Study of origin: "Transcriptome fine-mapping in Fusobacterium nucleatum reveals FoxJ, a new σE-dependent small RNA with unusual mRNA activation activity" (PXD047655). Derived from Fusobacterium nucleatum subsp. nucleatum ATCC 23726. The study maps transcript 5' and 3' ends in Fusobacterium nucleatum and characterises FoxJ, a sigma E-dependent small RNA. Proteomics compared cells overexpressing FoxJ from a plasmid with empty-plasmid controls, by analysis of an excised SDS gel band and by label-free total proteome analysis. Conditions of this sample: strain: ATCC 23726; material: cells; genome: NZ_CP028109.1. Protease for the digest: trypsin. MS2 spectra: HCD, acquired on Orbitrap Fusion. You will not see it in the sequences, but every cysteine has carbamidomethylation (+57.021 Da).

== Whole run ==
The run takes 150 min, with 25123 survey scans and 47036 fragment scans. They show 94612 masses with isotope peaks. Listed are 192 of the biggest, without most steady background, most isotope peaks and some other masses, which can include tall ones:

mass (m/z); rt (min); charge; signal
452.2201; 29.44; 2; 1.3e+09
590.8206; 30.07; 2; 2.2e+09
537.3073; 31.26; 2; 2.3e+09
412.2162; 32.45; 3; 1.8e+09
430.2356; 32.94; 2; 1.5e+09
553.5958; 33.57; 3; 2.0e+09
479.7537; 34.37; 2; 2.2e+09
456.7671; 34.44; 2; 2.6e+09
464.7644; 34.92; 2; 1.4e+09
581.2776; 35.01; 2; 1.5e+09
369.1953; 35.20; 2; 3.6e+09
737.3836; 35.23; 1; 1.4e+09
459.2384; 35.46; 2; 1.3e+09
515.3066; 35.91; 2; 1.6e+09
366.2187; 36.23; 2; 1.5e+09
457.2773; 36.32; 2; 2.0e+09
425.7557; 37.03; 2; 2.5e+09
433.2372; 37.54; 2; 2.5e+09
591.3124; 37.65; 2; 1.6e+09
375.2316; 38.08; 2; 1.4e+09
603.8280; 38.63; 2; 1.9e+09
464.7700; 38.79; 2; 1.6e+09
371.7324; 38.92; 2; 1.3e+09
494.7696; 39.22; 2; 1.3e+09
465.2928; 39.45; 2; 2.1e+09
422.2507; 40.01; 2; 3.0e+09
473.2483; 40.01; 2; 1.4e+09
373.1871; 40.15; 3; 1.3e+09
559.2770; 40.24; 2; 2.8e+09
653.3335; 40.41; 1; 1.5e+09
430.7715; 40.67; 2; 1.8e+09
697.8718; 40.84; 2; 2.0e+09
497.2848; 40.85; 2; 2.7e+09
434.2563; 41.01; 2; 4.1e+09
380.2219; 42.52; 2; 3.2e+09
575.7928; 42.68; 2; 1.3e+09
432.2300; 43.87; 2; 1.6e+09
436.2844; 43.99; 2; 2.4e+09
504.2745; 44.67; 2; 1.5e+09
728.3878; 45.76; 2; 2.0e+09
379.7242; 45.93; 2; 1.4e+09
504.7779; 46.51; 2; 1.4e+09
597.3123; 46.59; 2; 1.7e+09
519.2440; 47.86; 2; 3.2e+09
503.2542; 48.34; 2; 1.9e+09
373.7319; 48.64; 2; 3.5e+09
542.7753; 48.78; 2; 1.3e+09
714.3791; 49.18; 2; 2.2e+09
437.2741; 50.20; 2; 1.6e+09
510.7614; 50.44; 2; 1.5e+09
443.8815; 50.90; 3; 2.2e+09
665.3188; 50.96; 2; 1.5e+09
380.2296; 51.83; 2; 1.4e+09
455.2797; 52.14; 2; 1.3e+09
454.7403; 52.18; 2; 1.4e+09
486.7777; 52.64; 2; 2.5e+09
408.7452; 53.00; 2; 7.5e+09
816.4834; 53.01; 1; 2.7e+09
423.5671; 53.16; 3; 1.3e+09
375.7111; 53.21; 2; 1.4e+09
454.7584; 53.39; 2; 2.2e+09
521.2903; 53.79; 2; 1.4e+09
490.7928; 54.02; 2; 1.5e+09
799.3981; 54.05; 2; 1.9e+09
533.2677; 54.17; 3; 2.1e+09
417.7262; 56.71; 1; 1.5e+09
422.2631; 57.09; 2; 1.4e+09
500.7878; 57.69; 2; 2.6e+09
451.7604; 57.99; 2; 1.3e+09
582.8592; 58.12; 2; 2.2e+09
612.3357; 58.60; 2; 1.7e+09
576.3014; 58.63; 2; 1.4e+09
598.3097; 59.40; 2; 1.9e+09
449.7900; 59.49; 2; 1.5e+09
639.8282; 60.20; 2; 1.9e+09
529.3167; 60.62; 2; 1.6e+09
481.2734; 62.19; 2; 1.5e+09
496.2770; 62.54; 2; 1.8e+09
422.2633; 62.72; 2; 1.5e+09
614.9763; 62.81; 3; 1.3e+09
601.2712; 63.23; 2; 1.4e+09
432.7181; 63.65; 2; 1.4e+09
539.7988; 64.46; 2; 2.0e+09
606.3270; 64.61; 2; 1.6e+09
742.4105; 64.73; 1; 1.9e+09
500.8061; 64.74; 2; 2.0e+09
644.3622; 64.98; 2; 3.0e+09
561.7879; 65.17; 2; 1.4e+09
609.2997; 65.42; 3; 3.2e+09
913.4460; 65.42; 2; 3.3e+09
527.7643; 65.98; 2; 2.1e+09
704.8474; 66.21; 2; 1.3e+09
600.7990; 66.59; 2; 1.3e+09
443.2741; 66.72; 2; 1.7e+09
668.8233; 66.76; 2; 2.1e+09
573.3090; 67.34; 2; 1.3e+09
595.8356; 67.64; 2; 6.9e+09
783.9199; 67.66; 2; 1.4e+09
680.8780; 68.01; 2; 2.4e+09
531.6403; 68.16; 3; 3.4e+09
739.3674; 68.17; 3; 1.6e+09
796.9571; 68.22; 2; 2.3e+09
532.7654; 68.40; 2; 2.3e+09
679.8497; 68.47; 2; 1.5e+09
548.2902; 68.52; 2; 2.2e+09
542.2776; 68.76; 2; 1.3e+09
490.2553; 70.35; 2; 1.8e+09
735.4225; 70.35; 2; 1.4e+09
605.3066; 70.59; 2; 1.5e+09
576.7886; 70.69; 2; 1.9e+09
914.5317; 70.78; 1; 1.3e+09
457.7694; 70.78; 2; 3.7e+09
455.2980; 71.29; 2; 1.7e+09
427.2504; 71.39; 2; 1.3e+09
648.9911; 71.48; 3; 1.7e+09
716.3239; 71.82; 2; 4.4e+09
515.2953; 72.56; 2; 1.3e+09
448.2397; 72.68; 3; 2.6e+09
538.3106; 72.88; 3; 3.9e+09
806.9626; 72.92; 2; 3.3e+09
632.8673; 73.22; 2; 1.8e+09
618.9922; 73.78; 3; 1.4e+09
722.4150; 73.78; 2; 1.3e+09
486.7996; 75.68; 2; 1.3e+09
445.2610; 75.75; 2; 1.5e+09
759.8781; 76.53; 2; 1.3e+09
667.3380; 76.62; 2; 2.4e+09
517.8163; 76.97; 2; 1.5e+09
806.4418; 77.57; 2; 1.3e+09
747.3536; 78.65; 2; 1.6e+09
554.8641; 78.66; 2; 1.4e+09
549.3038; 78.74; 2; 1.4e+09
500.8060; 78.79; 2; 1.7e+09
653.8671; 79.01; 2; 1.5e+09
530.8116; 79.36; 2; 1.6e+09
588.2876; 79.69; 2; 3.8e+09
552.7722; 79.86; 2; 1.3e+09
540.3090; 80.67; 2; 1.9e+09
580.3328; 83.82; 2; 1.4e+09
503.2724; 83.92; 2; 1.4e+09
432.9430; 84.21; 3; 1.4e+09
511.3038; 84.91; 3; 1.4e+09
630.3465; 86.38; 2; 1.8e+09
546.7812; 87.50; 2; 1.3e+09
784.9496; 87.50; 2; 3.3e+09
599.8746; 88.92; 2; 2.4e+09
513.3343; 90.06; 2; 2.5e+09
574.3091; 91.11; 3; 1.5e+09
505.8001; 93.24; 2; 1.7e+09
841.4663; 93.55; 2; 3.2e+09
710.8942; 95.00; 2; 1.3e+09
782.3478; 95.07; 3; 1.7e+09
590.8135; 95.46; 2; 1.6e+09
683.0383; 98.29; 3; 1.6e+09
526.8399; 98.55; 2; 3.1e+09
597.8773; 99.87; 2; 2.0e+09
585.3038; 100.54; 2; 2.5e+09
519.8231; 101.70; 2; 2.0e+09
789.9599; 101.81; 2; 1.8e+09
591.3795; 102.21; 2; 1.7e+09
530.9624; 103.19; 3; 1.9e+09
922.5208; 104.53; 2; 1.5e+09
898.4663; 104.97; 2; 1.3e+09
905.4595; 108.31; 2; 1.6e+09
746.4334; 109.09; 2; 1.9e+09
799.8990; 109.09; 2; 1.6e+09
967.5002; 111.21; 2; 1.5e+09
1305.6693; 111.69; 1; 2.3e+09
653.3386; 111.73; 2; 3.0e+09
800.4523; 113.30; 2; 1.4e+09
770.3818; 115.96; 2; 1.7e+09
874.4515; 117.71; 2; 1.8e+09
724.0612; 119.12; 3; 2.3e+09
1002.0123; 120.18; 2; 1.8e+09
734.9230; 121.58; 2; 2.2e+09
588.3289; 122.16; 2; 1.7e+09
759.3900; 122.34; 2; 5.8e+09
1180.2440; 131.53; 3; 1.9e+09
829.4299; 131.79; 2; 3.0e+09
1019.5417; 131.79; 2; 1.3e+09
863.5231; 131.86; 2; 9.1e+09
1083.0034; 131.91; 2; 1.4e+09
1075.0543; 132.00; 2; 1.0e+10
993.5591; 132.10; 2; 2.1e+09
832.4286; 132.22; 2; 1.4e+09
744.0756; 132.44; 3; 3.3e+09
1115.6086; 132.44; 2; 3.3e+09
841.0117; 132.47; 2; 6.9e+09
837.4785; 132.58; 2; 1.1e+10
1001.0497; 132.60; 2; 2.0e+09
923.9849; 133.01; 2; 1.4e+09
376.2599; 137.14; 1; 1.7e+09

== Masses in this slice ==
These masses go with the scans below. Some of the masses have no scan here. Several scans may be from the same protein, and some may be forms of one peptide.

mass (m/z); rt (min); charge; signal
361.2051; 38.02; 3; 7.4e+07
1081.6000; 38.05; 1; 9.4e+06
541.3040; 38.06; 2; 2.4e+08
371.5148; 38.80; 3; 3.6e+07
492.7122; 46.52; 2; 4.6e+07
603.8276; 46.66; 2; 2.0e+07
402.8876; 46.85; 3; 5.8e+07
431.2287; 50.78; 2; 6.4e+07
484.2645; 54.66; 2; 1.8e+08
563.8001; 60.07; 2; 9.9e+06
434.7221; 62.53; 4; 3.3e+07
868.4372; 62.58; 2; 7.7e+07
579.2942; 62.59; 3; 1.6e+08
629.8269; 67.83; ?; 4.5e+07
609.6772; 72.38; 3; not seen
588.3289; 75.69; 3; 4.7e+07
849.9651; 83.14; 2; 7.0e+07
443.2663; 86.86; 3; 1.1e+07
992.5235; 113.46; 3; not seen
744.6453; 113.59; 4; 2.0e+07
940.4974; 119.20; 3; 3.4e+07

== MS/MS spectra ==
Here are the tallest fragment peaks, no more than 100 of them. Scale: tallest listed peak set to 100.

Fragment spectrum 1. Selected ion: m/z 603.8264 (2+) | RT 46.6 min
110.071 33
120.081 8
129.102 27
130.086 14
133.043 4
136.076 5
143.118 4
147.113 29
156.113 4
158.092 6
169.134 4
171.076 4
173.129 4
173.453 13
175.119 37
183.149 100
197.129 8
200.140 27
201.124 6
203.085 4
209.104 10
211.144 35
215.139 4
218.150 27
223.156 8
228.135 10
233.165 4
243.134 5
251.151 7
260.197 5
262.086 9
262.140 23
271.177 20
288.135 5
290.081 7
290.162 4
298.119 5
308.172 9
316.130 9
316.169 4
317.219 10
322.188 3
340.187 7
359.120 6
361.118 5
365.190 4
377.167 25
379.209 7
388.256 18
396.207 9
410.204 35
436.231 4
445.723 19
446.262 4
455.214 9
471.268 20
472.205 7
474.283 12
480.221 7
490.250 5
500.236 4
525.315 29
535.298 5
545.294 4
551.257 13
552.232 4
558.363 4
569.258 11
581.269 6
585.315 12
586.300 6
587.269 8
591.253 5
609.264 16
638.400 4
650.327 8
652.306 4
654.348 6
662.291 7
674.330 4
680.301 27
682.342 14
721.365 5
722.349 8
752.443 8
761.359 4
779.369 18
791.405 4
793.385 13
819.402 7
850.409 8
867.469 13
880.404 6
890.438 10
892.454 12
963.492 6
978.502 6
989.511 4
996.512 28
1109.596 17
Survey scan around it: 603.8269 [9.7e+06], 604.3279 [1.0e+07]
Best candidate: PLEDNIHAVAK [99%]
From: Fructose-1,6-bisphosphatase (glpX, D5RCD7)
Ions assigned:
| m/z | ion |
|---|---|
| 110.071 | immonium H |
| 129.102 | y1-18 |
| 130.086 | y1-17 |
| 147.113 | y1 |
| 183.149 | a2 |
| 200.140 | y2-18 |
| 201.124 | y2-17 |
| 209.104 | internal HA |
| 211.144 | b2 |
| 215.139 | internal LE-28 |
| 218.150 | y2 |
| 223.156 | internal IH-28 |
| 228.135 | internal NI |
| 243.134 | internal LE |
| 251.151 | internal IH |
| 308.172 | internal HAV |
| 317.219 | y3 |
| 322.188 | internal IHA |
| 340.187 | b3 |
| 359.120 | internal EDN |
| 379.209 | internal HAVA |
| 388.256 | y4 |
| 410.204 | b7(2+) |
| 436.231 | internal NIHA |
| 445.723 | b8(2+) |
| 455.214 | b4 |
| 472.205 | internal LEDN |
| 480.221 | internal DNIH |
| 490.250 | y9-17(2+) |
| 525.315 | y5 |
| 552.232 | b5-17 |
| 569.258 | b5 |
| 638.400 | y6 |
| 654.348 | a6 |
| 682.342 | b6 |
| 752.443 | y7 |
| 791.405 | a7 |
| 819.402 | b7 |
| 867.469 | y8 |
| 890.438 | b8 |
| 978.502 | y9-18 |
| 989.511 | b9 |
| 996.512 | y9 |
| 1109.596 | y10 |

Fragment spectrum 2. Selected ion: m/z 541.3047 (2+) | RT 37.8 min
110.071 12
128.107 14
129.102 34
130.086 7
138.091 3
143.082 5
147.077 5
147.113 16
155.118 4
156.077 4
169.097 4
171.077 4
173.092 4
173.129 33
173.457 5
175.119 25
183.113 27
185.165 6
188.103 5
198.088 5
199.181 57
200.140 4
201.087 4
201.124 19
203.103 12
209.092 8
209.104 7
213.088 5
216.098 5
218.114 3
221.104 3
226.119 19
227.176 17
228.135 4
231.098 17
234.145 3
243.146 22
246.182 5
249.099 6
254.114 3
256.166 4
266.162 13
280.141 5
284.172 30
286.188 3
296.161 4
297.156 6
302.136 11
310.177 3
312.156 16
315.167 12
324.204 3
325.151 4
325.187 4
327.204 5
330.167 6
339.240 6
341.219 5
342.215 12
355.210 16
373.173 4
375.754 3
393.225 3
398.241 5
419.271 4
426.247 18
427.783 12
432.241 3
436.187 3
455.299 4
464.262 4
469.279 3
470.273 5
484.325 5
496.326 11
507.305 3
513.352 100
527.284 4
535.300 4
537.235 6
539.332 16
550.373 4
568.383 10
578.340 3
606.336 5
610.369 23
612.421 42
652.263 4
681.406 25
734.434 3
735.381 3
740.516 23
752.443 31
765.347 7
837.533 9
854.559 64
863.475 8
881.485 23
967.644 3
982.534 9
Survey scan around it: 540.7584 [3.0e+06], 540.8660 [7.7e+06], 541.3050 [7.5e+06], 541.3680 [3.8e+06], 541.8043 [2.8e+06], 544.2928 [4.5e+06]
Best candidate: VTEAAALAAHK [99%]
From: Fructose-1,6-bisphosphatase (glpX, D5RCD7)
Ions assigned:
| m/z | ion |
|---|---|
| 110.071 | immonium H |
| 129.102 | y1-18 |
| 130.086 | y1-17 |
| 147.113 | y1 |
| 173.129 | a2 |
| 183.113 | b2-18 |
| 201.124 | b2 |
| 256.166 | internal AAL |
| 266.162 | y2-18 |
| 280.141 | internal AAH |
| 284.172 | y2 |
| 302.136 | internal TEA |
| 312.156 | b3-18 |
| 327.204 | internal AAAL |
| 330.167 | b3 |
| 355.210 | y3 |
| 373.173 | internal TEAA |
| 393.225 | internal LAAH |
| 426.247 | y4 |
| 432.241 | y9-18(2+) |
| 539.332 | y5 |
| 610.369 | y6 |
| 681.406 | y7 |
| 752.443 | y8 |
| 863.475 | y9-18 |
| 881.485 | y9 |
| 982.534 | y10 |
Likely co-fragmented peptide: LINKVPLKR, charge 2, m/z 540.87; its peaks: y1 175.119, b2 227.176, b3 341.219, y4 513.352, b5 568.383, y5 612.421, y6 740.516, y7 854.559, y8 967.644

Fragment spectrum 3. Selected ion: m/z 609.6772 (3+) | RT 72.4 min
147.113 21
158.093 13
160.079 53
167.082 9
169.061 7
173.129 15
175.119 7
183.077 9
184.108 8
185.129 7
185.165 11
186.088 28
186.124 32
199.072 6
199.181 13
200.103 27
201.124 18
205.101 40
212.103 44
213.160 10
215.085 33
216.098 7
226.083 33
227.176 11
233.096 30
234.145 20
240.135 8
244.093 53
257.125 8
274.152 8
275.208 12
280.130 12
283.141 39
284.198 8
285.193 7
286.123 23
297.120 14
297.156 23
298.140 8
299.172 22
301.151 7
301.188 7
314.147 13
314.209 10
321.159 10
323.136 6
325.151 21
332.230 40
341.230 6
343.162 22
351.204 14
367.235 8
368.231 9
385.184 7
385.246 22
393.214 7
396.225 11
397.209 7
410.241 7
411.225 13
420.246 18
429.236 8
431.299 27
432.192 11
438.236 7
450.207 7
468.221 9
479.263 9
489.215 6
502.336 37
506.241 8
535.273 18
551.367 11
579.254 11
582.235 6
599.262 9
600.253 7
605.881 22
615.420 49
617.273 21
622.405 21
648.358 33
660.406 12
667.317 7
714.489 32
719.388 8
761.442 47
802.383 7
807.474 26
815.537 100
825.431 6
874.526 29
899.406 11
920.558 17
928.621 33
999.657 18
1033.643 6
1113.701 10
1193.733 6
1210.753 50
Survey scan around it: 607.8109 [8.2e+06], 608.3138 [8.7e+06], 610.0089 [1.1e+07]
Best candidate: MTAQGQPNAITVLAVGKK [99%]
From: Fructose-1,6-bisphosphatase (glpX, D5RCD7)
Ions assigned:
| m/z | ion |
|---|---|
| 147.113 | y1 |
| 205.101 | a2 |
| 215.085 | b2-18 |
| 233.096 | b2 |
| 257.125 | internal AQG |
| 275.208 | y2 |
| 283.141 | internal GQP |
| 284.198 | internal VLA |
| 285.193 | internal VGK |
| 286.123 | b3-18 |
| 299.172 | internal NAI |
| 301.151 | internal TAQ |
| 314.147 | internal QGQ |
| 314.209 | internal ITV |
| 332.230 | y3 |
| 385.184 | internal AQGQ |
| 385.246 | internal AITV |
| 396.225 | internal PNAI |
| 431.299 | y4 |
| 432.192 | b4 |
| 489.215 | b5 |
| 502.336 | y5 |
| 599.262 | b6-18 |
| 605.881 | y12(2+) |
| 615.420 | y6 |
| 617.273 | b6 |
| 714.489 | y7 |
| 815.537 | y8 |
| 899.406 | b9 |
| 928.621 | y9 |
| 999.657 | y10 |
| 1113.701 | y11 |
| 1193.733 | y12-17 |
| 1210.753 | y12 |

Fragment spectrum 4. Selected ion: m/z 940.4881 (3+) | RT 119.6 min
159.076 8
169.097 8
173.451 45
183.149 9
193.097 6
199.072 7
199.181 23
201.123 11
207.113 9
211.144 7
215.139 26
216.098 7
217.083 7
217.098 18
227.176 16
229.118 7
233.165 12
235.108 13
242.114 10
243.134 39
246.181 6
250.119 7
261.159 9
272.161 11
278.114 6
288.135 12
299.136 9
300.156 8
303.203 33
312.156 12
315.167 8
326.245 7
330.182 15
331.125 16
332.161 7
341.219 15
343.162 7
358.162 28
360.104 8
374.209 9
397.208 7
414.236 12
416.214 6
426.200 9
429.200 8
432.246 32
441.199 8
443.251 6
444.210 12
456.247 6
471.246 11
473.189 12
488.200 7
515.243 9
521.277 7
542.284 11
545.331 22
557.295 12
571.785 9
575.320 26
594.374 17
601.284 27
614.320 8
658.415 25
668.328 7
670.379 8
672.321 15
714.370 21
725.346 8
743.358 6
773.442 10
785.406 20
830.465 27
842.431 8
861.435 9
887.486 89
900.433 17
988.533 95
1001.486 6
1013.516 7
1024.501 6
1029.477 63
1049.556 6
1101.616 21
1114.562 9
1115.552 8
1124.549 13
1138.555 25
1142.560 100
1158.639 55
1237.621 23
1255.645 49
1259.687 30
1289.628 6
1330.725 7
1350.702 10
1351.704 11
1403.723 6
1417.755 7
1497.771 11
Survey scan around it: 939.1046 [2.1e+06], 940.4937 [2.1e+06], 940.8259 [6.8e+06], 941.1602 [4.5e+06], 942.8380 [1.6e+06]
Best candidate: LEDLAKDDEIIFSATGITGGDLLEGVK [99%]
From: Fructose-1,6-bisphosphatase (glpX, D5RCD7)
Ions assigned:
| m/z | ion |
|---|---|
| 159.076 | internal SA |
| 199.181 | internal II-28 |
| 201.123 | internal DL-28 |
| 207.113 | internal FS-28 |
| 215.139 | a2 |
| 216.098 | internal TGG |
| 217.098 | internal FS-18 |
| 227.176 | internal II |
| 229.118 | internal DL |
| 233.165 | internal IF-28 |
| 235.108 | internal FS |
| 243.134 | b2 |
| 246.181 | y2 |
| 261.159 | internal IF |
| 272.161 | internal TGI |
| 300.156 | internal DLA |
| 303.203 | y3 |
| 315.167 | internal AKD |
| 331.125 | internal TGGD |
| 343.162 | internal GGDL |
| 358.162 | b3 |
| 360.104 | internal DDE |
| 414.236 | y4-18 |
| 429.200 | internal EDLA |
| 432.246 | y4 |
| 443.251 | a4 |
| 471.246 | b4 |
| 473.189 | internal DDEI |
| 488.200 | internal KDDE |
| 515.243 | b9(2+) |
| 542.284 | b5 |
| 545.331 | y5 |
| 571.785 | b10(2+) |
| 658.415 | y6 |
| 670.379 | b6 |
| 773.442 | y7 |
| 785.406 | b7 |
| 830.465 | y8 |
| 887.486 | y9 |
| 900.433 | b8 |
| 988.533 | y10 |
| 1001.486 | a9 |
| 1029.477 | b9 |
| 1101.616 | y11 |
| 1114.562 | a10 |
| 1124.549 | b10-18 |
| 1142.560 | b10 |
| 1158.639 | y12 |
| 1255.645 | b11 |
| 1259.687 | y13 |
| 1330.725 | y14 |
| 1417.755 | y15 |

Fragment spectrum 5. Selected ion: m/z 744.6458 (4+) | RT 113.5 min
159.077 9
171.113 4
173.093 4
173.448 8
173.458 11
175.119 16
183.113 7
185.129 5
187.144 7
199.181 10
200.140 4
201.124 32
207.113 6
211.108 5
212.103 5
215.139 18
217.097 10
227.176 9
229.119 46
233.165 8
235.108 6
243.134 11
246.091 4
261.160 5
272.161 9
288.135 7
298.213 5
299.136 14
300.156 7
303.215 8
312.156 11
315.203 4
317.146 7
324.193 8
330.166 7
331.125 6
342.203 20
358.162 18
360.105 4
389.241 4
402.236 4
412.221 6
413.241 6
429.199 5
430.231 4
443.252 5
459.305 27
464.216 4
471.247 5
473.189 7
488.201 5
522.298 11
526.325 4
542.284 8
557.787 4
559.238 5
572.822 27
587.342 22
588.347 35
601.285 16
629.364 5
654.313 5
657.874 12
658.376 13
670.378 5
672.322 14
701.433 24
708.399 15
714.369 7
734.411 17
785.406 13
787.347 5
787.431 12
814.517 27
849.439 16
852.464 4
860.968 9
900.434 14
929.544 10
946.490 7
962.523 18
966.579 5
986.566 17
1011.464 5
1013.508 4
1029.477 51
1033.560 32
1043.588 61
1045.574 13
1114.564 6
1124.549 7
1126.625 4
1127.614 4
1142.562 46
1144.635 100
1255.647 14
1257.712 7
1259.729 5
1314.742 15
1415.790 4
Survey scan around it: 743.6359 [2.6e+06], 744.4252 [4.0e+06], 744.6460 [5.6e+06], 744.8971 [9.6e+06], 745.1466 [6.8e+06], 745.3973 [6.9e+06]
Compared with scan 4, this peptide measures about 156.11 Da heavier. Recurring here: that scan's b4, b5, b6, b7, b8, b9, b10 and b11. Shifted by that mass: scan 4's y3 to 459.305 (y4 here), y4 to 588.347 (y5 here), y5 to 701.433 (y6 here), y6 to 814.517 (y7 here), y7 to 929.544 (y8 here).
Best candidate: LEDLAKDDEIIFSATGITGGDLLEGVKR [99%]
From: Fructose-1,6-bisphosphatase (glpX, D5RCD7)
Ions assigned:
| m/z | ion |
|---|---|
| 159.077 | internal SA |
| 171.113 | internal GI |
| 173.093 | internal AT |
| 175.119 | y1 |
| 185.129 | internal LA |
| 199.181 | internal II-28 |
| 200.140 | internal AK |
| 201.124 | internal DL-28 |
| 207.113 | internal FS-28 |
| 215.139 | a2 |
| 217.097 | internal FS-18 |
| 227.176 | internal II |
| 229.119 | internal DL |
| 233.165 | internal IF-28 |
| 235.108 | internal FS |
| 243.134 | b2 |
| 261.160 | internal IF |
| 272.161 | internal TGI |
| 300.156 | internal DLA |
| 303.215 | y2 |
| 317.146 | internal SATG |
| 330.166 | a3 |
| 331.125 | internal TGGD |
| 342.203 | internal DLL |
| 358.162 | b3 |
| 360.105 | internal DDE |
| 413.241 | internal LLEG |
| 429.199 | internal EDLA |
| 443.252 | a4 |
| 459.305 | y4 |
| 471.247 | b4 |
| 473.189 | internal DDEI |
| 488.201 | internal KDDE |
| 522.298 | y10(2+) |
| 542.284 | b5 |
| 572.822 | y11(2+) |
| 588.347 | y5 |
| 629.364 | y12(2+) |
| 657.874 | y13(2+) |
| 658.376 | y13(2+)+i |
| 670.378 | b6 |
| 701.433 | y6 |
| 708.399 | y14(2+) |
| 785.406 | b7 |
| 787.431 | y16(2+) |
| 814.517 | y7 |
| 860.968 | y17(2+) |
| 900.434 | b8 |
| 929.544 | y8 |
| 986.566 | y9 |
| 1011.464 | b9-18 |
| 1029.477 | b9 |
| 1043.588 | y10 |
| 1114.564 | a10 |
| 1124.549 | b10-18 |
| 1126.625 | y11-18 |
| 1127.614 | y11-17 |
| 1142.562 | b10 |
| 1144.635 | y11 |
| 1255.647 | b11 |
| 1257.712 | y12 |
| 1314.742 | y13 |
| 1415.790 | y14 |

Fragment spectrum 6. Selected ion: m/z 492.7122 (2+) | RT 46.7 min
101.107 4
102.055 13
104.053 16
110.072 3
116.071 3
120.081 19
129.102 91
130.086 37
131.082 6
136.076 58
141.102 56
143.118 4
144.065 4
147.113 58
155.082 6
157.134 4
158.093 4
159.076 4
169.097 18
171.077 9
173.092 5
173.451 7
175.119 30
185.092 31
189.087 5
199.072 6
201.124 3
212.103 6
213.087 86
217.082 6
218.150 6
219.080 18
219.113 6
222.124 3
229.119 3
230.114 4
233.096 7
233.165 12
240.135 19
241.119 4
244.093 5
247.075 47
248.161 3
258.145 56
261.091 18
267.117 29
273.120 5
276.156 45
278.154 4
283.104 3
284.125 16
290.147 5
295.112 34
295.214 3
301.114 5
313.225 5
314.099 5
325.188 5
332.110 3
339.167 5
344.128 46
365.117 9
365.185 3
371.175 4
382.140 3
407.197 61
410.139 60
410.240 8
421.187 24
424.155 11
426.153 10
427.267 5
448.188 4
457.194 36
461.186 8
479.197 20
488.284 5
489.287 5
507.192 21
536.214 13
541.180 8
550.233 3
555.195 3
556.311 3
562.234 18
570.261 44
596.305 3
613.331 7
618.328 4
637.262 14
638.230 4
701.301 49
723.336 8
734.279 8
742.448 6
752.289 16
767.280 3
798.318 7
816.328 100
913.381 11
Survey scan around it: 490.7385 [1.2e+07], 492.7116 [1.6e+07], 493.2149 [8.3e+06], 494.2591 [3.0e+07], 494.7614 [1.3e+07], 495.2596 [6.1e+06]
Best candidate: APDMYMEK [99%]
From: Fructose-1,6-bisphosphatase (glpX, D5RCD7)
Ions assigned:
| m/z | ion |
|---|---|
| 101.107 | immonium K |
| 102.055 | immonium E |
| 104.053 | immonium M |
| 129.102 | y1-18 |
| 130.086 | y1-17 |
| 136.076 | immonium Y |
| 141.102 | a2 |
| 147.113 | y1 |
| 169.097 | b2 |
| 185.092 | internal PD-28 |
| 213.087 | internal PD |
| 219.080 | internal DM-28 |
| 233.096 | internal ME-28 |
| 247.075 | internal DM |
| 258.145 | y2-18 |
| 261.091 | internal ME |
| 267.117 | internal MY-28 |
| 276.156 | y2 |
| 284.125 | b3 |
| 295.112 | internal MY |
| 344.128 | internal PDM |
| 407.197 | y3 |
| 410.139 | internal DMY |
| 424.155 | internal YME |
| 426.153 | internal MYM |
| 448.188 | y7-18(2+) |
| 457.194 | y7(2+) |
| 507.192 | internal PDMY |
| 541.180 | internal DMYM |
| 555.195 | internal MYME |
| 570.261 | y4 |
| 638.230 | internal PDMYM |
| 701.301 | y5 |
| 767.280 | internal PDMYME |
| 798.318 | y6-18 |
| 816.328 | y6 |
| 913.381 | y7 |
Likely co-fragmented peptide: KAINEGIDTDMDR, charge 3, m/z 493.24; its peaks: y1 175.119, y2 290.147, b3 313.225, y3 421.187, b4 427.267, y4 536.214, b5 556.311, b6 613.331, y5 637.262, y6 752.289

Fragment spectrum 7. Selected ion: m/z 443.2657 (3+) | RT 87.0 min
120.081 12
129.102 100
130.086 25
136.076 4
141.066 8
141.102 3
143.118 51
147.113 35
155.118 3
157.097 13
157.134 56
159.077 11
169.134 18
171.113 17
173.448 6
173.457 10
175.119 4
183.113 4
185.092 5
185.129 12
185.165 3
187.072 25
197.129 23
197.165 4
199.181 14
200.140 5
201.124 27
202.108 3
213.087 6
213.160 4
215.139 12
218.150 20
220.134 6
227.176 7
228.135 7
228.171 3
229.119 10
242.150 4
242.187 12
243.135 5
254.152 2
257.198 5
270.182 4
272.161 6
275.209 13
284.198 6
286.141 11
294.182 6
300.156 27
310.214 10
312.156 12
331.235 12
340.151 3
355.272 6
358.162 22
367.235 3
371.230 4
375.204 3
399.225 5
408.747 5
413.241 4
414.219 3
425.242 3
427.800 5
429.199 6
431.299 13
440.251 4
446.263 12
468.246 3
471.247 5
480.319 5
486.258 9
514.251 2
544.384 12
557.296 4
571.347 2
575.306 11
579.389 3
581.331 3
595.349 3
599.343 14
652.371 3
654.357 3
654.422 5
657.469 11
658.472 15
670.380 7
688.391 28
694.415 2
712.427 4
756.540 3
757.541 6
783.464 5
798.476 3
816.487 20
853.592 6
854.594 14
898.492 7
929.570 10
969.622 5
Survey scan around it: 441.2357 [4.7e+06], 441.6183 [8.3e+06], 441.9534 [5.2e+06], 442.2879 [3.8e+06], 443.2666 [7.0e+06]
Best candidate: VGEILKLEDLAK [99%]
From: Fructose-1,6-bisphosphatase (glpX, D5RCD7)
Ions assigned:
| m/z | ion |
|---|---|
| 129.102 | a2 |
| 130.086 | y1-17 |
| 147.113 | y1 |
| 157.097 | b2 |
| 200.140 | y2-18 |
| 201.124 | y2-17 |
| 218.150 | y2 |
| 286.141 | b3 |
| 300.156 | internal GEI |
| 331.235 | y3 |
| 340.151 | internal LED-18 |
| 355.272 | internal ILK |
| 358.162 | internal LED |
| 371.230 | a4 |
| 399.225 | b4 |
| 408.747 | y7(2+) |
| 413.241 | internal GEIL |
| 429.199 | internal EDLA |
| 446.263 | y4 |
| 471.247 | internal LEDL |
| 486.258 | internal KLED |
| 557.296 | y5-18 |
| 575.306 | y5 |
| 670.380 | y6-18 |
| 688.391 | y6 |
| 798.476 | y7-18 |
| 816.487 | y7 |
| 929.570 | y8 |

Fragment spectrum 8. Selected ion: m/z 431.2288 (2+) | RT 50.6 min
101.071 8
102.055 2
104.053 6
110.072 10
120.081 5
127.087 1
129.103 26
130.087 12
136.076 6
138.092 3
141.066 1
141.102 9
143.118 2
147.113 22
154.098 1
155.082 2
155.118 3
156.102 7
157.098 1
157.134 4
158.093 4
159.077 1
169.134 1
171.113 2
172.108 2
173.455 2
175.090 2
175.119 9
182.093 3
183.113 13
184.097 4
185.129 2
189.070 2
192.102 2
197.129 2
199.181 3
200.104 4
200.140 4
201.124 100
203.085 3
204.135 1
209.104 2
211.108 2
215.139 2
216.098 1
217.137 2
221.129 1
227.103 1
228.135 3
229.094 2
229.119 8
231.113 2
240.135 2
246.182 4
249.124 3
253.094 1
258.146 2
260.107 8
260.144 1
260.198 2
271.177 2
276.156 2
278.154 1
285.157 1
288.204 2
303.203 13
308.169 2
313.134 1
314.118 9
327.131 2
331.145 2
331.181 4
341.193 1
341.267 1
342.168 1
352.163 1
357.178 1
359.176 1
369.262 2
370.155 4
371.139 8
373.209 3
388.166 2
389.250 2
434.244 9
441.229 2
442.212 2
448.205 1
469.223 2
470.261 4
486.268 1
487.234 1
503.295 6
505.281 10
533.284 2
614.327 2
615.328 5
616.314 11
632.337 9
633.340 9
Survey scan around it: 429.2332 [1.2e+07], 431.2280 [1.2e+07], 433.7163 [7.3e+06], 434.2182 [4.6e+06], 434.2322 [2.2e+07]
Best candidate: DLQAMGVK [99%]
From: Fructose-1,6-bisphosphatase (glpX, D5RCD7)
Ions assigned:
| m/z | ion |
|---|---|
| 101.071 | immonium Q |
| 104.053 | immonium M |
| 129.103 | y1-18 |
| 130.087 | y1-17 |
| 147.113 | y1 |
| 157.098 | internal GV |
| 172.108 | internal QA-28 |
| 175.090 | internal AM-28 |
| 189.070 | internal MG |
| 200.104 | internal QA |
| 201.124 | a2 |
| 203.085 | internal AM |
| 211.108 | b2-18 |
| 229.119 | b2 |
| 246.182 | y2 |
| 260.107 | internal AMG |
| 303.203 | y3 |
| 331.145 | internal QAM |
| 357.178 | b3 |
| 359.176 | internal AMGV |
| 388.166 | internal QAMG |
| 434.244 | y4 |
| 505.281 | y5 |
| 616.314 | y6-17 |
| 633.340 | y6 |

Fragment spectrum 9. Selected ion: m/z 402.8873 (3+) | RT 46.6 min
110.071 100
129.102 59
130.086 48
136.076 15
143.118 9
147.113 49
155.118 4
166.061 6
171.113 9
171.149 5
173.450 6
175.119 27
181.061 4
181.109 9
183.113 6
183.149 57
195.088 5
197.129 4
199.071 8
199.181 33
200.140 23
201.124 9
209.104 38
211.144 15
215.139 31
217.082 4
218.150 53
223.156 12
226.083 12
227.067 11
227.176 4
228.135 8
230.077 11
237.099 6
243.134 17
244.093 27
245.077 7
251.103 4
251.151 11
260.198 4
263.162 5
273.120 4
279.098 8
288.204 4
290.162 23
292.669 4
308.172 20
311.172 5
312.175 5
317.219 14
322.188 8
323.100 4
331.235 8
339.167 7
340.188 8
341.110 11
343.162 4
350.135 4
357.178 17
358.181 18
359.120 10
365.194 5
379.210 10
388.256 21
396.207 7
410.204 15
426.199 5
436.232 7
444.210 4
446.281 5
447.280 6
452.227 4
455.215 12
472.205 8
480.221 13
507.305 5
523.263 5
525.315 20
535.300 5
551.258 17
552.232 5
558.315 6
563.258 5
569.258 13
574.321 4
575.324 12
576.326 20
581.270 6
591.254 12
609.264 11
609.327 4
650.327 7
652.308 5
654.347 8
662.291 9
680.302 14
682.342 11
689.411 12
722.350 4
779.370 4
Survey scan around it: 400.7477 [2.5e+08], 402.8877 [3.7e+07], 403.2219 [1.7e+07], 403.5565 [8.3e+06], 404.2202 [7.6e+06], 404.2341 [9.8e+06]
The same neutral mass as scan 1, in a different charge state and at about the same time. Shared peaks include that scan's b5, b6, b7(2+), y1, y2, y3, y4 and y5.
Best candidate: PLEDNIHAVAK [99%]
From: Fructose-1,6-bisphosphatase (glpX, D5RCD7)
Ions assigned:
| m/z | ion |
|---|---|
| 110.071 | immonium H |
| 129.102 | y1-18 |
| 130.086 | y1-17 |
| 147.113 | y1 |
| 183.149 | a2 |
| 200.140 | y2-18 |
| 201.124 | y2-17 |
| 211.144 | b2 |
| 218.150 | y2 |
| 263.162 | y5(2+) |
| 308.172 | internal HAV |
| 317.219 | y3 |
| 322.188 | internal IHA |
| 340.188 | b3 |
| 341.110 | internal EDN-18 |
| 343.162 | internal DNI |
| 359.120 | internal EDN |
| 365.194 | internal NIH |
| 379.210 | internal HAVA |
| 388.256 | y4 |
| 410.204 | b7(2+) |
| 436.232 | internal NIHA |
| 455.215 | b4 |
| 472.205 | internal LEDN |
| 480.221 | internal DNIH |
| 525.315 | y5 |
| 552.232 | b5-17 |
| 569.258 | b5 |
| 654.347 | a6 |
| 682.342 | b6 |

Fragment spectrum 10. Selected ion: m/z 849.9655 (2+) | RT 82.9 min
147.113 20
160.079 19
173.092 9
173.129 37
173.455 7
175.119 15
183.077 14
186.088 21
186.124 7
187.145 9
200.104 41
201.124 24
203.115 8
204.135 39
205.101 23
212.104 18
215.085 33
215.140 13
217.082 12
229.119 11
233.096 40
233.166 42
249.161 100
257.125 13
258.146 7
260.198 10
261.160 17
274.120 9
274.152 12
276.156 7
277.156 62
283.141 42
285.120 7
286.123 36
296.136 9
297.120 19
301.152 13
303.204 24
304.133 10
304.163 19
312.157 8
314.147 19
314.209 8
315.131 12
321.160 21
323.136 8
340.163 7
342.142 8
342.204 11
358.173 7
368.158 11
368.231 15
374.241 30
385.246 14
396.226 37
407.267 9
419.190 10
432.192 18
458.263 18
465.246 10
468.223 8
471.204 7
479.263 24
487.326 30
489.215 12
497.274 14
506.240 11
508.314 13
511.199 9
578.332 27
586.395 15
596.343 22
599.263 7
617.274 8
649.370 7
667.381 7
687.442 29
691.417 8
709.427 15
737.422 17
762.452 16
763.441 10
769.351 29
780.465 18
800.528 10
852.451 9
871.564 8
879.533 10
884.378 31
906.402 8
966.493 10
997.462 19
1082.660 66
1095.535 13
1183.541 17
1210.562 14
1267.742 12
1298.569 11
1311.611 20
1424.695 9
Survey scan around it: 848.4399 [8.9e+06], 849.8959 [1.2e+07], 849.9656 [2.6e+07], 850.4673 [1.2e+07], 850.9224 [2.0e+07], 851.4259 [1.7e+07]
Against scan 3, this peptide measures about 128.09 Da lighter. Shared peaks include scan 3's b2, b4, b5, b6 and y1. Moved by the same mass: that scan's y3 to 204.135 (y2 here), y4 to 303.204 (y3 here), y5 to 374.241 (y4 here), y6 to 487.326 (y5 here), y7 to 586.395 (y6 here).
Best candidate: MTAQGQPNAITVLAVGK [99%]
From: Fructose-1,6-bisphosphatase (glpX, D5RCD7)
Ions assigned:
| m/z | ion |
|---|---|
| 147.113 | y1 |
| 186.124 | y2-18 |
| 204.135 | y2 |
| 205.101 | a2 |
| 215.085 | b2-18 |
| 233.096 | b2 |
| 257.125 | internal AQG |
| 283.141 | internal GQP |
| 286.123 | b3-18 |
| 301.152 | internal TAQ |
| 303.204 | y3 |
| 304.133 | b3 |
| 314.147 | internal QGQ |
| 314.209 | internal ITV |
| 340.163 | internal QPN |
| 358.173 | internal TAQG |
| 374.241 | y4 |
| 385.246 | internal AITV |
| 396.226 | internal PNAI |
| 432.192 | b4 |
| 471.204 | b5-18 |
| 487.326 | y5 |
| 489.215 | b5 |
| 497.274 | internal PNAIT |
| 586.395 | y6 |
| 596.343 | internal PNAITV |
| 599.263 | b6-18 |
| 617.274 | b6 |
| 687.442 | y7 |
| 800.528 | y8 |
| 871.564 | y9 |
| 1082.660 | y11 |
| 1095.535 | b11-18 |
| 1267.742 | y13 |
Likely co-fragmented peptide: IYLTDENDTQTFLK, charge 2, m/z 850.92; its peaks: y2 260.198, b2 277.156, y3 407.267, y4 508.314, y6 737.422, y7 852.451, y8 966.493, y10 1210.562, y11 1311.611, y12 1424.695

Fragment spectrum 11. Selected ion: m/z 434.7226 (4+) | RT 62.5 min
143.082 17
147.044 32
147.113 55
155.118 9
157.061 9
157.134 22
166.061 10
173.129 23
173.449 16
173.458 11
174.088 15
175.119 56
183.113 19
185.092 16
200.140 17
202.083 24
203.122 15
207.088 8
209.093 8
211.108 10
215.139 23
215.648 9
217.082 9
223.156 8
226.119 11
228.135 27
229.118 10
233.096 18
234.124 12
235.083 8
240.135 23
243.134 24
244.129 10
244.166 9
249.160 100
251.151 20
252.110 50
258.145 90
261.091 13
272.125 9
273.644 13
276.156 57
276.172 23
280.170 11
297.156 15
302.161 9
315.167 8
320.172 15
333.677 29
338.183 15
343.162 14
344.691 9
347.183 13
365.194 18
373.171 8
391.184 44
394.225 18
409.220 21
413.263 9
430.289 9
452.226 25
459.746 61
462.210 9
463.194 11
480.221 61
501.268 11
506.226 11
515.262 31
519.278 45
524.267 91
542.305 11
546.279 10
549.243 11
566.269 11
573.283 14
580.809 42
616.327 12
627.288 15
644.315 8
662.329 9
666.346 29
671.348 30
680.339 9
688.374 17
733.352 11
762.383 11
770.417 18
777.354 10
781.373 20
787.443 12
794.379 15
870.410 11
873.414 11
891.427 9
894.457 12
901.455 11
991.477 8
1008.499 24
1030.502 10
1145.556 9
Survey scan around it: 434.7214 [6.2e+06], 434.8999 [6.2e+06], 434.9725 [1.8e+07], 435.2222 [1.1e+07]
Best candidate: YINSIHNLDFKDEK [99%]
From: Fructose-1,6-bisphosphatase (glpX, D5RCD7)
Ions assigned:
| m/z | ion |
|---|---|
| 147.113 | y1 |
| 249.160 | a2 |
| 258.145 | y2-18 |
| 276.156 | y2 |
| 297.156 | internal INS-18 |
| 315.167 | internal INS |
| 320.172 | internal SIH-18 |
| 333.677 | y5(2+) |
| 338.183 | internal SIH |
| 343.162 | internal NLD |
| 365.194 | internal IHN |
| 373.171 | y3-18 |
| 391.184 | y3 |
| 452.226 | internal NSIH |
| 480.221 | internal HNLD |
| 501.268 | y4-18 |
| 506.226 | internal DFKD |
| 519.278 | y4 |
| 573.283 | y9(2+) |
| 666.346 | y5 |
| 781.373 | y6 |
| 894.457 | y7 |
| 991.477 | y8-17 |
| 1008.499 | y8 |
| 1145.556 | y9 |

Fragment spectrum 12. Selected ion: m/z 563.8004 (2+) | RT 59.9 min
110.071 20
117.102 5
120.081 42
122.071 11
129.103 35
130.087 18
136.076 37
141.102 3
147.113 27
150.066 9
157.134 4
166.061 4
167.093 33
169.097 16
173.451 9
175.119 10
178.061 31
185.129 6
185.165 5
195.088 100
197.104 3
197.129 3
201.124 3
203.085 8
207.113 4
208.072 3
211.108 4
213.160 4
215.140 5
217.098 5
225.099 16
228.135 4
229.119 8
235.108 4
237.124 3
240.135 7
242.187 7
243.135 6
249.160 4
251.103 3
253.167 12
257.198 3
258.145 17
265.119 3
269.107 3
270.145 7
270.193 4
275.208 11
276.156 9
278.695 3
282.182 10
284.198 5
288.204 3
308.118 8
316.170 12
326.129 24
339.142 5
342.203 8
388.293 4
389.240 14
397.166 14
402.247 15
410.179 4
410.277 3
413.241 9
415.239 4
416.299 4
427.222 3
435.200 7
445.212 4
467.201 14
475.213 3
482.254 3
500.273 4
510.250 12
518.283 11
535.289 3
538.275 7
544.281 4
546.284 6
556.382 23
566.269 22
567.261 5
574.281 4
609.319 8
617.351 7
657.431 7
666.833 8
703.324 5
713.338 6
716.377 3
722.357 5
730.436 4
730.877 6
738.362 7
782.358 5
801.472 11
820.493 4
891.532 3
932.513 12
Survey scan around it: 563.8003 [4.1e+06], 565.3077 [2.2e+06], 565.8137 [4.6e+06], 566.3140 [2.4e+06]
Best candidate: GHMALVELEK [99%]
From: NAD-dependent protein deacetylase (cobB, D5RD33)
Ions assigned:
| m/z | ion |
|---|---|
| 110.071 | immonium H |
| 129.103 | y1-18 |
| 130.087 | y1-17 |
| 147.113 | y1 |
| 167.093 | a2 |
| 195.088 | b2 |
| 258.145 | y2-18 |
| 276.156 | y2 |
| 284.198 | internal ALV |
| 308.118 | b3-18 |
| 316.170 | internal MAL |
| 326.129 | b3 |
| 342.203 | internal LVE |
| 389.240 | y3 |
| 397.166 | b4 |
| 413.241 | internal ALVE |
| 415.239 | internal MALV |
| 482.254 | a5 |
| 500.273 | y4-18 |
| 510.250 | b5 |
| 518.283 | y4 |
| 535.289 | y9(2+) |
| 609.319 | b6 |
| 617.351 | y5 |
| 730.436 | y6 |
| 738.362 | b7 |
| 801.472 | y7 |
| 932.513 | y8 |

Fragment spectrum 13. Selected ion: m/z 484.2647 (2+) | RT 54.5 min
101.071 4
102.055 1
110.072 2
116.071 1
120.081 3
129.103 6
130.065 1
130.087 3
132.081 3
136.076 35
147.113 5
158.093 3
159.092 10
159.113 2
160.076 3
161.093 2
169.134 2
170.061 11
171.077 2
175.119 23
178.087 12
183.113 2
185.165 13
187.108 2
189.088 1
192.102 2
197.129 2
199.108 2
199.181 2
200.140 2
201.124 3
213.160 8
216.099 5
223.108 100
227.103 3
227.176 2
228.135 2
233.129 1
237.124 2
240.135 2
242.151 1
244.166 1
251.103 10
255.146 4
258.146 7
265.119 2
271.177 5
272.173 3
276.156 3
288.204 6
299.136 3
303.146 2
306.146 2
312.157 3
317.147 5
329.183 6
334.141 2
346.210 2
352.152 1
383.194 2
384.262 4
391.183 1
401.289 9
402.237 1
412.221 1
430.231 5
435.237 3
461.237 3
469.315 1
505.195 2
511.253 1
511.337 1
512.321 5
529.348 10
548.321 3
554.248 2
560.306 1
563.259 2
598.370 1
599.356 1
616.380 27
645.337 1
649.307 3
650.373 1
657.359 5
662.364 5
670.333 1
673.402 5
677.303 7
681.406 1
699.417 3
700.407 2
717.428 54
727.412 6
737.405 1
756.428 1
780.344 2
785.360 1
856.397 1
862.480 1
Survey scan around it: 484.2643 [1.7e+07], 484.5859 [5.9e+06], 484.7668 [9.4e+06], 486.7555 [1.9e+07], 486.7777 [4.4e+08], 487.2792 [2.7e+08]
Best candidate: no reliable match

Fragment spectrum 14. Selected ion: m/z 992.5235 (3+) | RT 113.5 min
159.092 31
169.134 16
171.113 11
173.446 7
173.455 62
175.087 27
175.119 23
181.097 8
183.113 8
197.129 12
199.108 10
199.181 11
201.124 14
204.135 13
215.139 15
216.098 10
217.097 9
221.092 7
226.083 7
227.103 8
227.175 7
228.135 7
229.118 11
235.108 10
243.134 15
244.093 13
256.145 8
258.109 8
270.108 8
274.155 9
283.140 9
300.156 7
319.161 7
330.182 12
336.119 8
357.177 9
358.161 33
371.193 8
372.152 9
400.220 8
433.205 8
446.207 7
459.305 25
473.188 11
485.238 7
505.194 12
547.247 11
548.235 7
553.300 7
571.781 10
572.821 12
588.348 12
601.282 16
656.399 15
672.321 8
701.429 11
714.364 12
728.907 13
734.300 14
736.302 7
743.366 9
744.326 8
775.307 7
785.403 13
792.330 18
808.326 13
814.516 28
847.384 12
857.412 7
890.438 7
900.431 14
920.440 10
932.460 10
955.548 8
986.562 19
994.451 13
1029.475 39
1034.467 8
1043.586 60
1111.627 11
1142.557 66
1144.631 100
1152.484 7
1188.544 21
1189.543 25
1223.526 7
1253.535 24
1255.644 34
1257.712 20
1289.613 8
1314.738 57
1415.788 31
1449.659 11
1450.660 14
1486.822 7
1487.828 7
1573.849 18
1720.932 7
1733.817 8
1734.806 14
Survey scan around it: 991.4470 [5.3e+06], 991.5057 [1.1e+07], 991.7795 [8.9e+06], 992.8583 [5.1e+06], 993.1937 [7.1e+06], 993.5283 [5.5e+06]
Same neutral mass as scan 5, at another charge and at about the same time. The peaks in common include scan 5's y7, y9, y10, y11, y11(2+), y12, y13 and y14.
Best candidate: LEDLAKDDEIIFSATGITGGDLLEGVKR [99%]
From: Fructose-1,6-bisphosphatase (glpX, D5RCD7)
Ions assigned:
| m/z | ion |
|---|---|
| 171.113 | internal GI |
| 175.119 | y1 |
| 199.181 | internal II-28 |
| 201.124 | internal DL-28 |
| 215.139 | a2 |
| 216.098 | internal TGG |
| 217.097 | internal FS-18 |
| 227.175 | internal II |
| 229.118 | internal DL |
| 235.108 | internal FS |
| 243.134 | b2 |
| 300.156 | internal DLA |
| 358.161 | b3 |
| 459.305 | y4 |
| 473.188 | internal DDEI |
| 571.781 | b10(2+) |
| 572.821 | y11(2+) |
| 588.348 | y5 |
| 701.429 | y6 |
| 785.403 | b7 |
| 814.516 | y7 |
| 900.431 | b8 |
| 986.562 | y9 |
| 1029.475 | b9 |
| 1043.586 | y10 |
| 1142.557 | b10 |
| 1144.631 | y11 |
| 1255.644 | b11 |
| 1257.712 | y12 |
| 1314.738 | y13 |
| 1415.788 | y14 |
| 1486.822 | y15 |
| 1487.828 | y15+i |
| 1573.849 | y16 |
| 1720.932 | y17 |
Likely co-fragmented peptide: TPEYDQLFSGDPVWVTESIGGM[Oxidation]NNDGK, charge 3, m/z 991.45; its peaks: b2 199.108, y2 204.135, y3 319.161, y4 433.205, y5 547.247, b6 734.300, y8 808.326, b7 847.384, b8 994.451, b11 1253.535, b13 1449.659, b15 1734.806

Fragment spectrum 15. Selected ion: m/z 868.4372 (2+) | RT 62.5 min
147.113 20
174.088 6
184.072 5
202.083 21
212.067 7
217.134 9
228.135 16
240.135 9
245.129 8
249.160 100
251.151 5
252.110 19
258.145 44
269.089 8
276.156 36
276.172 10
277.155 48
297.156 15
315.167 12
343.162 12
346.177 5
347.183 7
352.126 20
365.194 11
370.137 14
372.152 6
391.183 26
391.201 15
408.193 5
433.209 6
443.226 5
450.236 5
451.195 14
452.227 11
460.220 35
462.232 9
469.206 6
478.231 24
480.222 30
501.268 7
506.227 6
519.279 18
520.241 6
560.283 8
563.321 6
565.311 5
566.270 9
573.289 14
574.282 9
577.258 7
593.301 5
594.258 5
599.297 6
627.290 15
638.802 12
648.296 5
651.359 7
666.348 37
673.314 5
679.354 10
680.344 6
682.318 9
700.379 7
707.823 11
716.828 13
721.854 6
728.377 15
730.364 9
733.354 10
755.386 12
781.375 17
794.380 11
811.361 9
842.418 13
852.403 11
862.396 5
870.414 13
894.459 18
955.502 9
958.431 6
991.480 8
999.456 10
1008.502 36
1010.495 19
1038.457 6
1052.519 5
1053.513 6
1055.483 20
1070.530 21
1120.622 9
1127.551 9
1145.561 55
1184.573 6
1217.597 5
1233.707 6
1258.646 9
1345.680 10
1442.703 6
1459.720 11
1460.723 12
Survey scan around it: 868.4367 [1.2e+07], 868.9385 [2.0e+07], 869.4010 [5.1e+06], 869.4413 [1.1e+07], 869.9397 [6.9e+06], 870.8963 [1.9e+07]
Same neutral mass as scan 11, in a different charge state and at about the same time. Shared peaks include that scan's y3, y4, y5, y6, y7, y8, y9 and y9(2+).
Best candidate: YINSIHNLDFKDEK [99%]
From: Fructose-1,6-bisphosphatase (glpX, D5RCD7)
Ions assigned:
| m/z | ion |
|---|---|
| 147.113 | y1 |
| 174.088 | internal NS-28 |
| 184.072 | internal NS-18 |
| 202.083 | internal NS |
| 228.135 | internal IN |
| 249.160 | a2 |
| 251.151 | internal IH |
| 252.110 | internal HN |
| 258.145 | y2-18 |
| 276.156 | y2 |
| 276.172 | internal FK |
| 277.155 | b2 |
| 297.156 | internal INS-18 |
| 315.167 | internal INS |
| 343.162 | internal NLD |
| 365.194 | internal IHN |
| 391.183 | y3 |
| 391.201 | b3 |
| 450.236 | a4 |
| 452.227 | internal NSIH |
| 460.220 | b4-18 |
| 478.231 | b4 |
| 480.222 | internal HNLD |
| 501.268 | y4-18 |
| 506.227 | internal DFKD |
| 519.279 | y4 |
| 520.241 | internal FKDE |
| 573.289 | y9(2+) |
| 666.348 | y5 |
| 700.379 | a6 |
| 721.854 | b12-18(2+) |
| 728.377 | b6 |
| 730.364 | y12(2+) |
| 781.375 | y6 |
| 842.418 | b7 |
| 894.459 | y7 |
| 955.502 | b8 |
| 991.480 | y8-17 |
| 1008.502 | y8 |
| 1052.519 | b9-18 |
| 1053.513 | b9-17 |
| 1070.530 | b9 |
| 1127.551 | y9-18 |
| 1145.561 | y9 |
| 1217.597 | b10 |
| 1258.646 | y10 |
| 1442.703 | b12-18 |
| 1459.720 | y12 |
| 1460.723 | b12 |

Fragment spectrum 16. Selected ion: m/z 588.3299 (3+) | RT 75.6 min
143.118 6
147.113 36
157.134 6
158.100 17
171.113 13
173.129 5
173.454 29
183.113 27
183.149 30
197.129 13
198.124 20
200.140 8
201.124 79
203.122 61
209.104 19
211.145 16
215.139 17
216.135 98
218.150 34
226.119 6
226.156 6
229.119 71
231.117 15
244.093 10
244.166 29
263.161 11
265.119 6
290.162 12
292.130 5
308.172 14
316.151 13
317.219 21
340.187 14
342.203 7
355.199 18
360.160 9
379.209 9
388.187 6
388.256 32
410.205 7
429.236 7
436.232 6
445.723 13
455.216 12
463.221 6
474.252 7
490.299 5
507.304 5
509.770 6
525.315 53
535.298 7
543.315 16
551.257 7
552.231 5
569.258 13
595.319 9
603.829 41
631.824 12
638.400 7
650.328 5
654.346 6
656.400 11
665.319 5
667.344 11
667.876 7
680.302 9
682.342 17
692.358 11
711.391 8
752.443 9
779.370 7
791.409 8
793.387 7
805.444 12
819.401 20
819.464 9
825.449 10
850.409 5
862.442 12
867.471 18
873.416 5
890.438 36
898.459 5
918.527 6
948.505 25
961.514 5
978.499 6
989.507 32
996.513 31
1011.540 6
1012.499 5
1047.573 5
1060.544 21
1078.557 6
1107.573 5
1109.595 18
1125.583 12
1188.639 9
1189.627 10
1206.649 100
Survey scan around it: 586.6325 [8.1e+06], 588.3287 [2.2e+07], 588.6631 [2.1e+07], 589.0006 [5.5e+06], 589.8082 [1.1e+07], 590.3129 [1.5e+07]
Relative to scan 9, the neutral mass is about 556.33 Da heavier. Shared peaks include scan 9's y1, y2, y3, y4, y5 and y5(2+). Shifted by that mass: that scan's b4 to 1011.540 (b9 here), b5 to 1125.583 (b10 here).
Best candidate: IDLSKPLEDNIHAVAK [99%]
From: Fructose-1,6-bisphosphatase (glpX, D5RCD7)
Ions assigned:
| m/z | ion |
|---|---|
| 147.113 | y1 |
| 200.140 | y2-18 |
| 201.124 | a2 |
| 218.150 | y2 |
| 229.119 | b2 |
| 263.161 | y5(2+) |
| 308.172 | internal HAV |
| 316.151 | internal DLS |
| 317.219 | y3 |
| 340.187 | internal PLE |
| 342.203 | b3 |
| 379.209 | internal HAVA |
| 388.256 | y4 |
| 429.236 | b4 |
| 436.232 | internal NIHA |
| 455.216 | internal PLED |
| 525.315 | y5 |
| 569.258 | internal PLEDN |
| 595.319 | y11-17(2+) |
| 603.829 | y11(2+) |
| 638.400 | y6 |
| 667.876 | y12(2+) |
| 682.342 | internal PLEDNI |
| 711.391 | y13(2+) |
| 752.443 | y7 |
| 825.449 | y15(2+) |
| 867.471 | y8 |
| 978.499 | y9-18 |
| 996.513 | y9 |
| 1011.540 | b9 |
| 1107.573 | b10-18 |
| 1109.595 | y10 |
| 1125.583 | b10 |
| 1188.639 | y11-18 |
| 1189.627 | y11-17 |
| 1206.649 | y11 |
Likely co-fragmented peptide: EINEAYQILSDSQKK, charge 3, m/z 589.30; its peaks: y4 490.299, y6 692.358, y7 805.444, y8 918.527

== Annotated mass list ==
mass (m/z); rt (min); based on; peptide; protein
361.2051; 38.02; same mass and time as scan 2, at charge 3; VTEAAALAAHK; glpX
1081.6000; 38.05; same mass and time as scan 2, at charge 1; VTEAAALAAHK; glpX
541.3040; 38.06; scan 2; VTEAAALAAHK; glpX
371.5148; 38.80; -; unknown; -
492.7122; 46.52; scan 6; APDMYMEK; glpX
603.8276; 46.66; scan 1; PLEDNIHAVAK; glpX
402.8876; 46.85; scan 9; PLEDNIHAVAK; glpX
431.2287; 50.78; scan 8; DLQAMGVK; glpX
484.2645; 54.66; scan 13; unknown; -
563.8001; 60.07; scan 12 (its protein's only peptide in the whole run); GHMALVELEK; cobB (rests on one peptide)
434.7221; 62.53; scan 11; YINSIHNLDFKDEK; glpX
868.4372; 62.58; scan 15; YINSIHNLDFKDEK; glpX
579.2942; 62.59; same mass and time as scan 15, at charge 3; YINSIHNLDFKDEK; glpX
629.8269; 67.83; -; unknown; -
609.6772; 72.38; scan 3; MTAQGQPNAITVLAVGKK; glpX
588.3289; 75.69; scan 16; IDLSKPLEDNIHAVAK; glpX
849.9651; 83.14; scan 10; MTAQGQPNAITVLAVGK; glpX
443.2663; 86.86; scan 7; VGEILKLEDLAK; glpX
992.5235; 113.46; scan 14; LEDLAKDDEIIFSATGITGGDLLEGVKR; glpX
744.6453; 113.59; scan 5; LEDLAKDDEIIFSATGITGGDLLEGVKR; glpX
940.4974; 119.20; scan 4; LEDLAKDDEIIFSATGITGGDLLEGVK; glpX

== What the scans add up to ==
- Scans 1, 2, 3, 4, 5, 6, 7, 8, 9, 10, 11, 14, 15 and 16: 11 peptides of Fructose-1,6-bisphosphatase (glpX, D5RCD7). These scans cover residues 12-22, 102-119, 125-132, 143-158, 183-190, 273-306 and 327-340 of its 346 residues.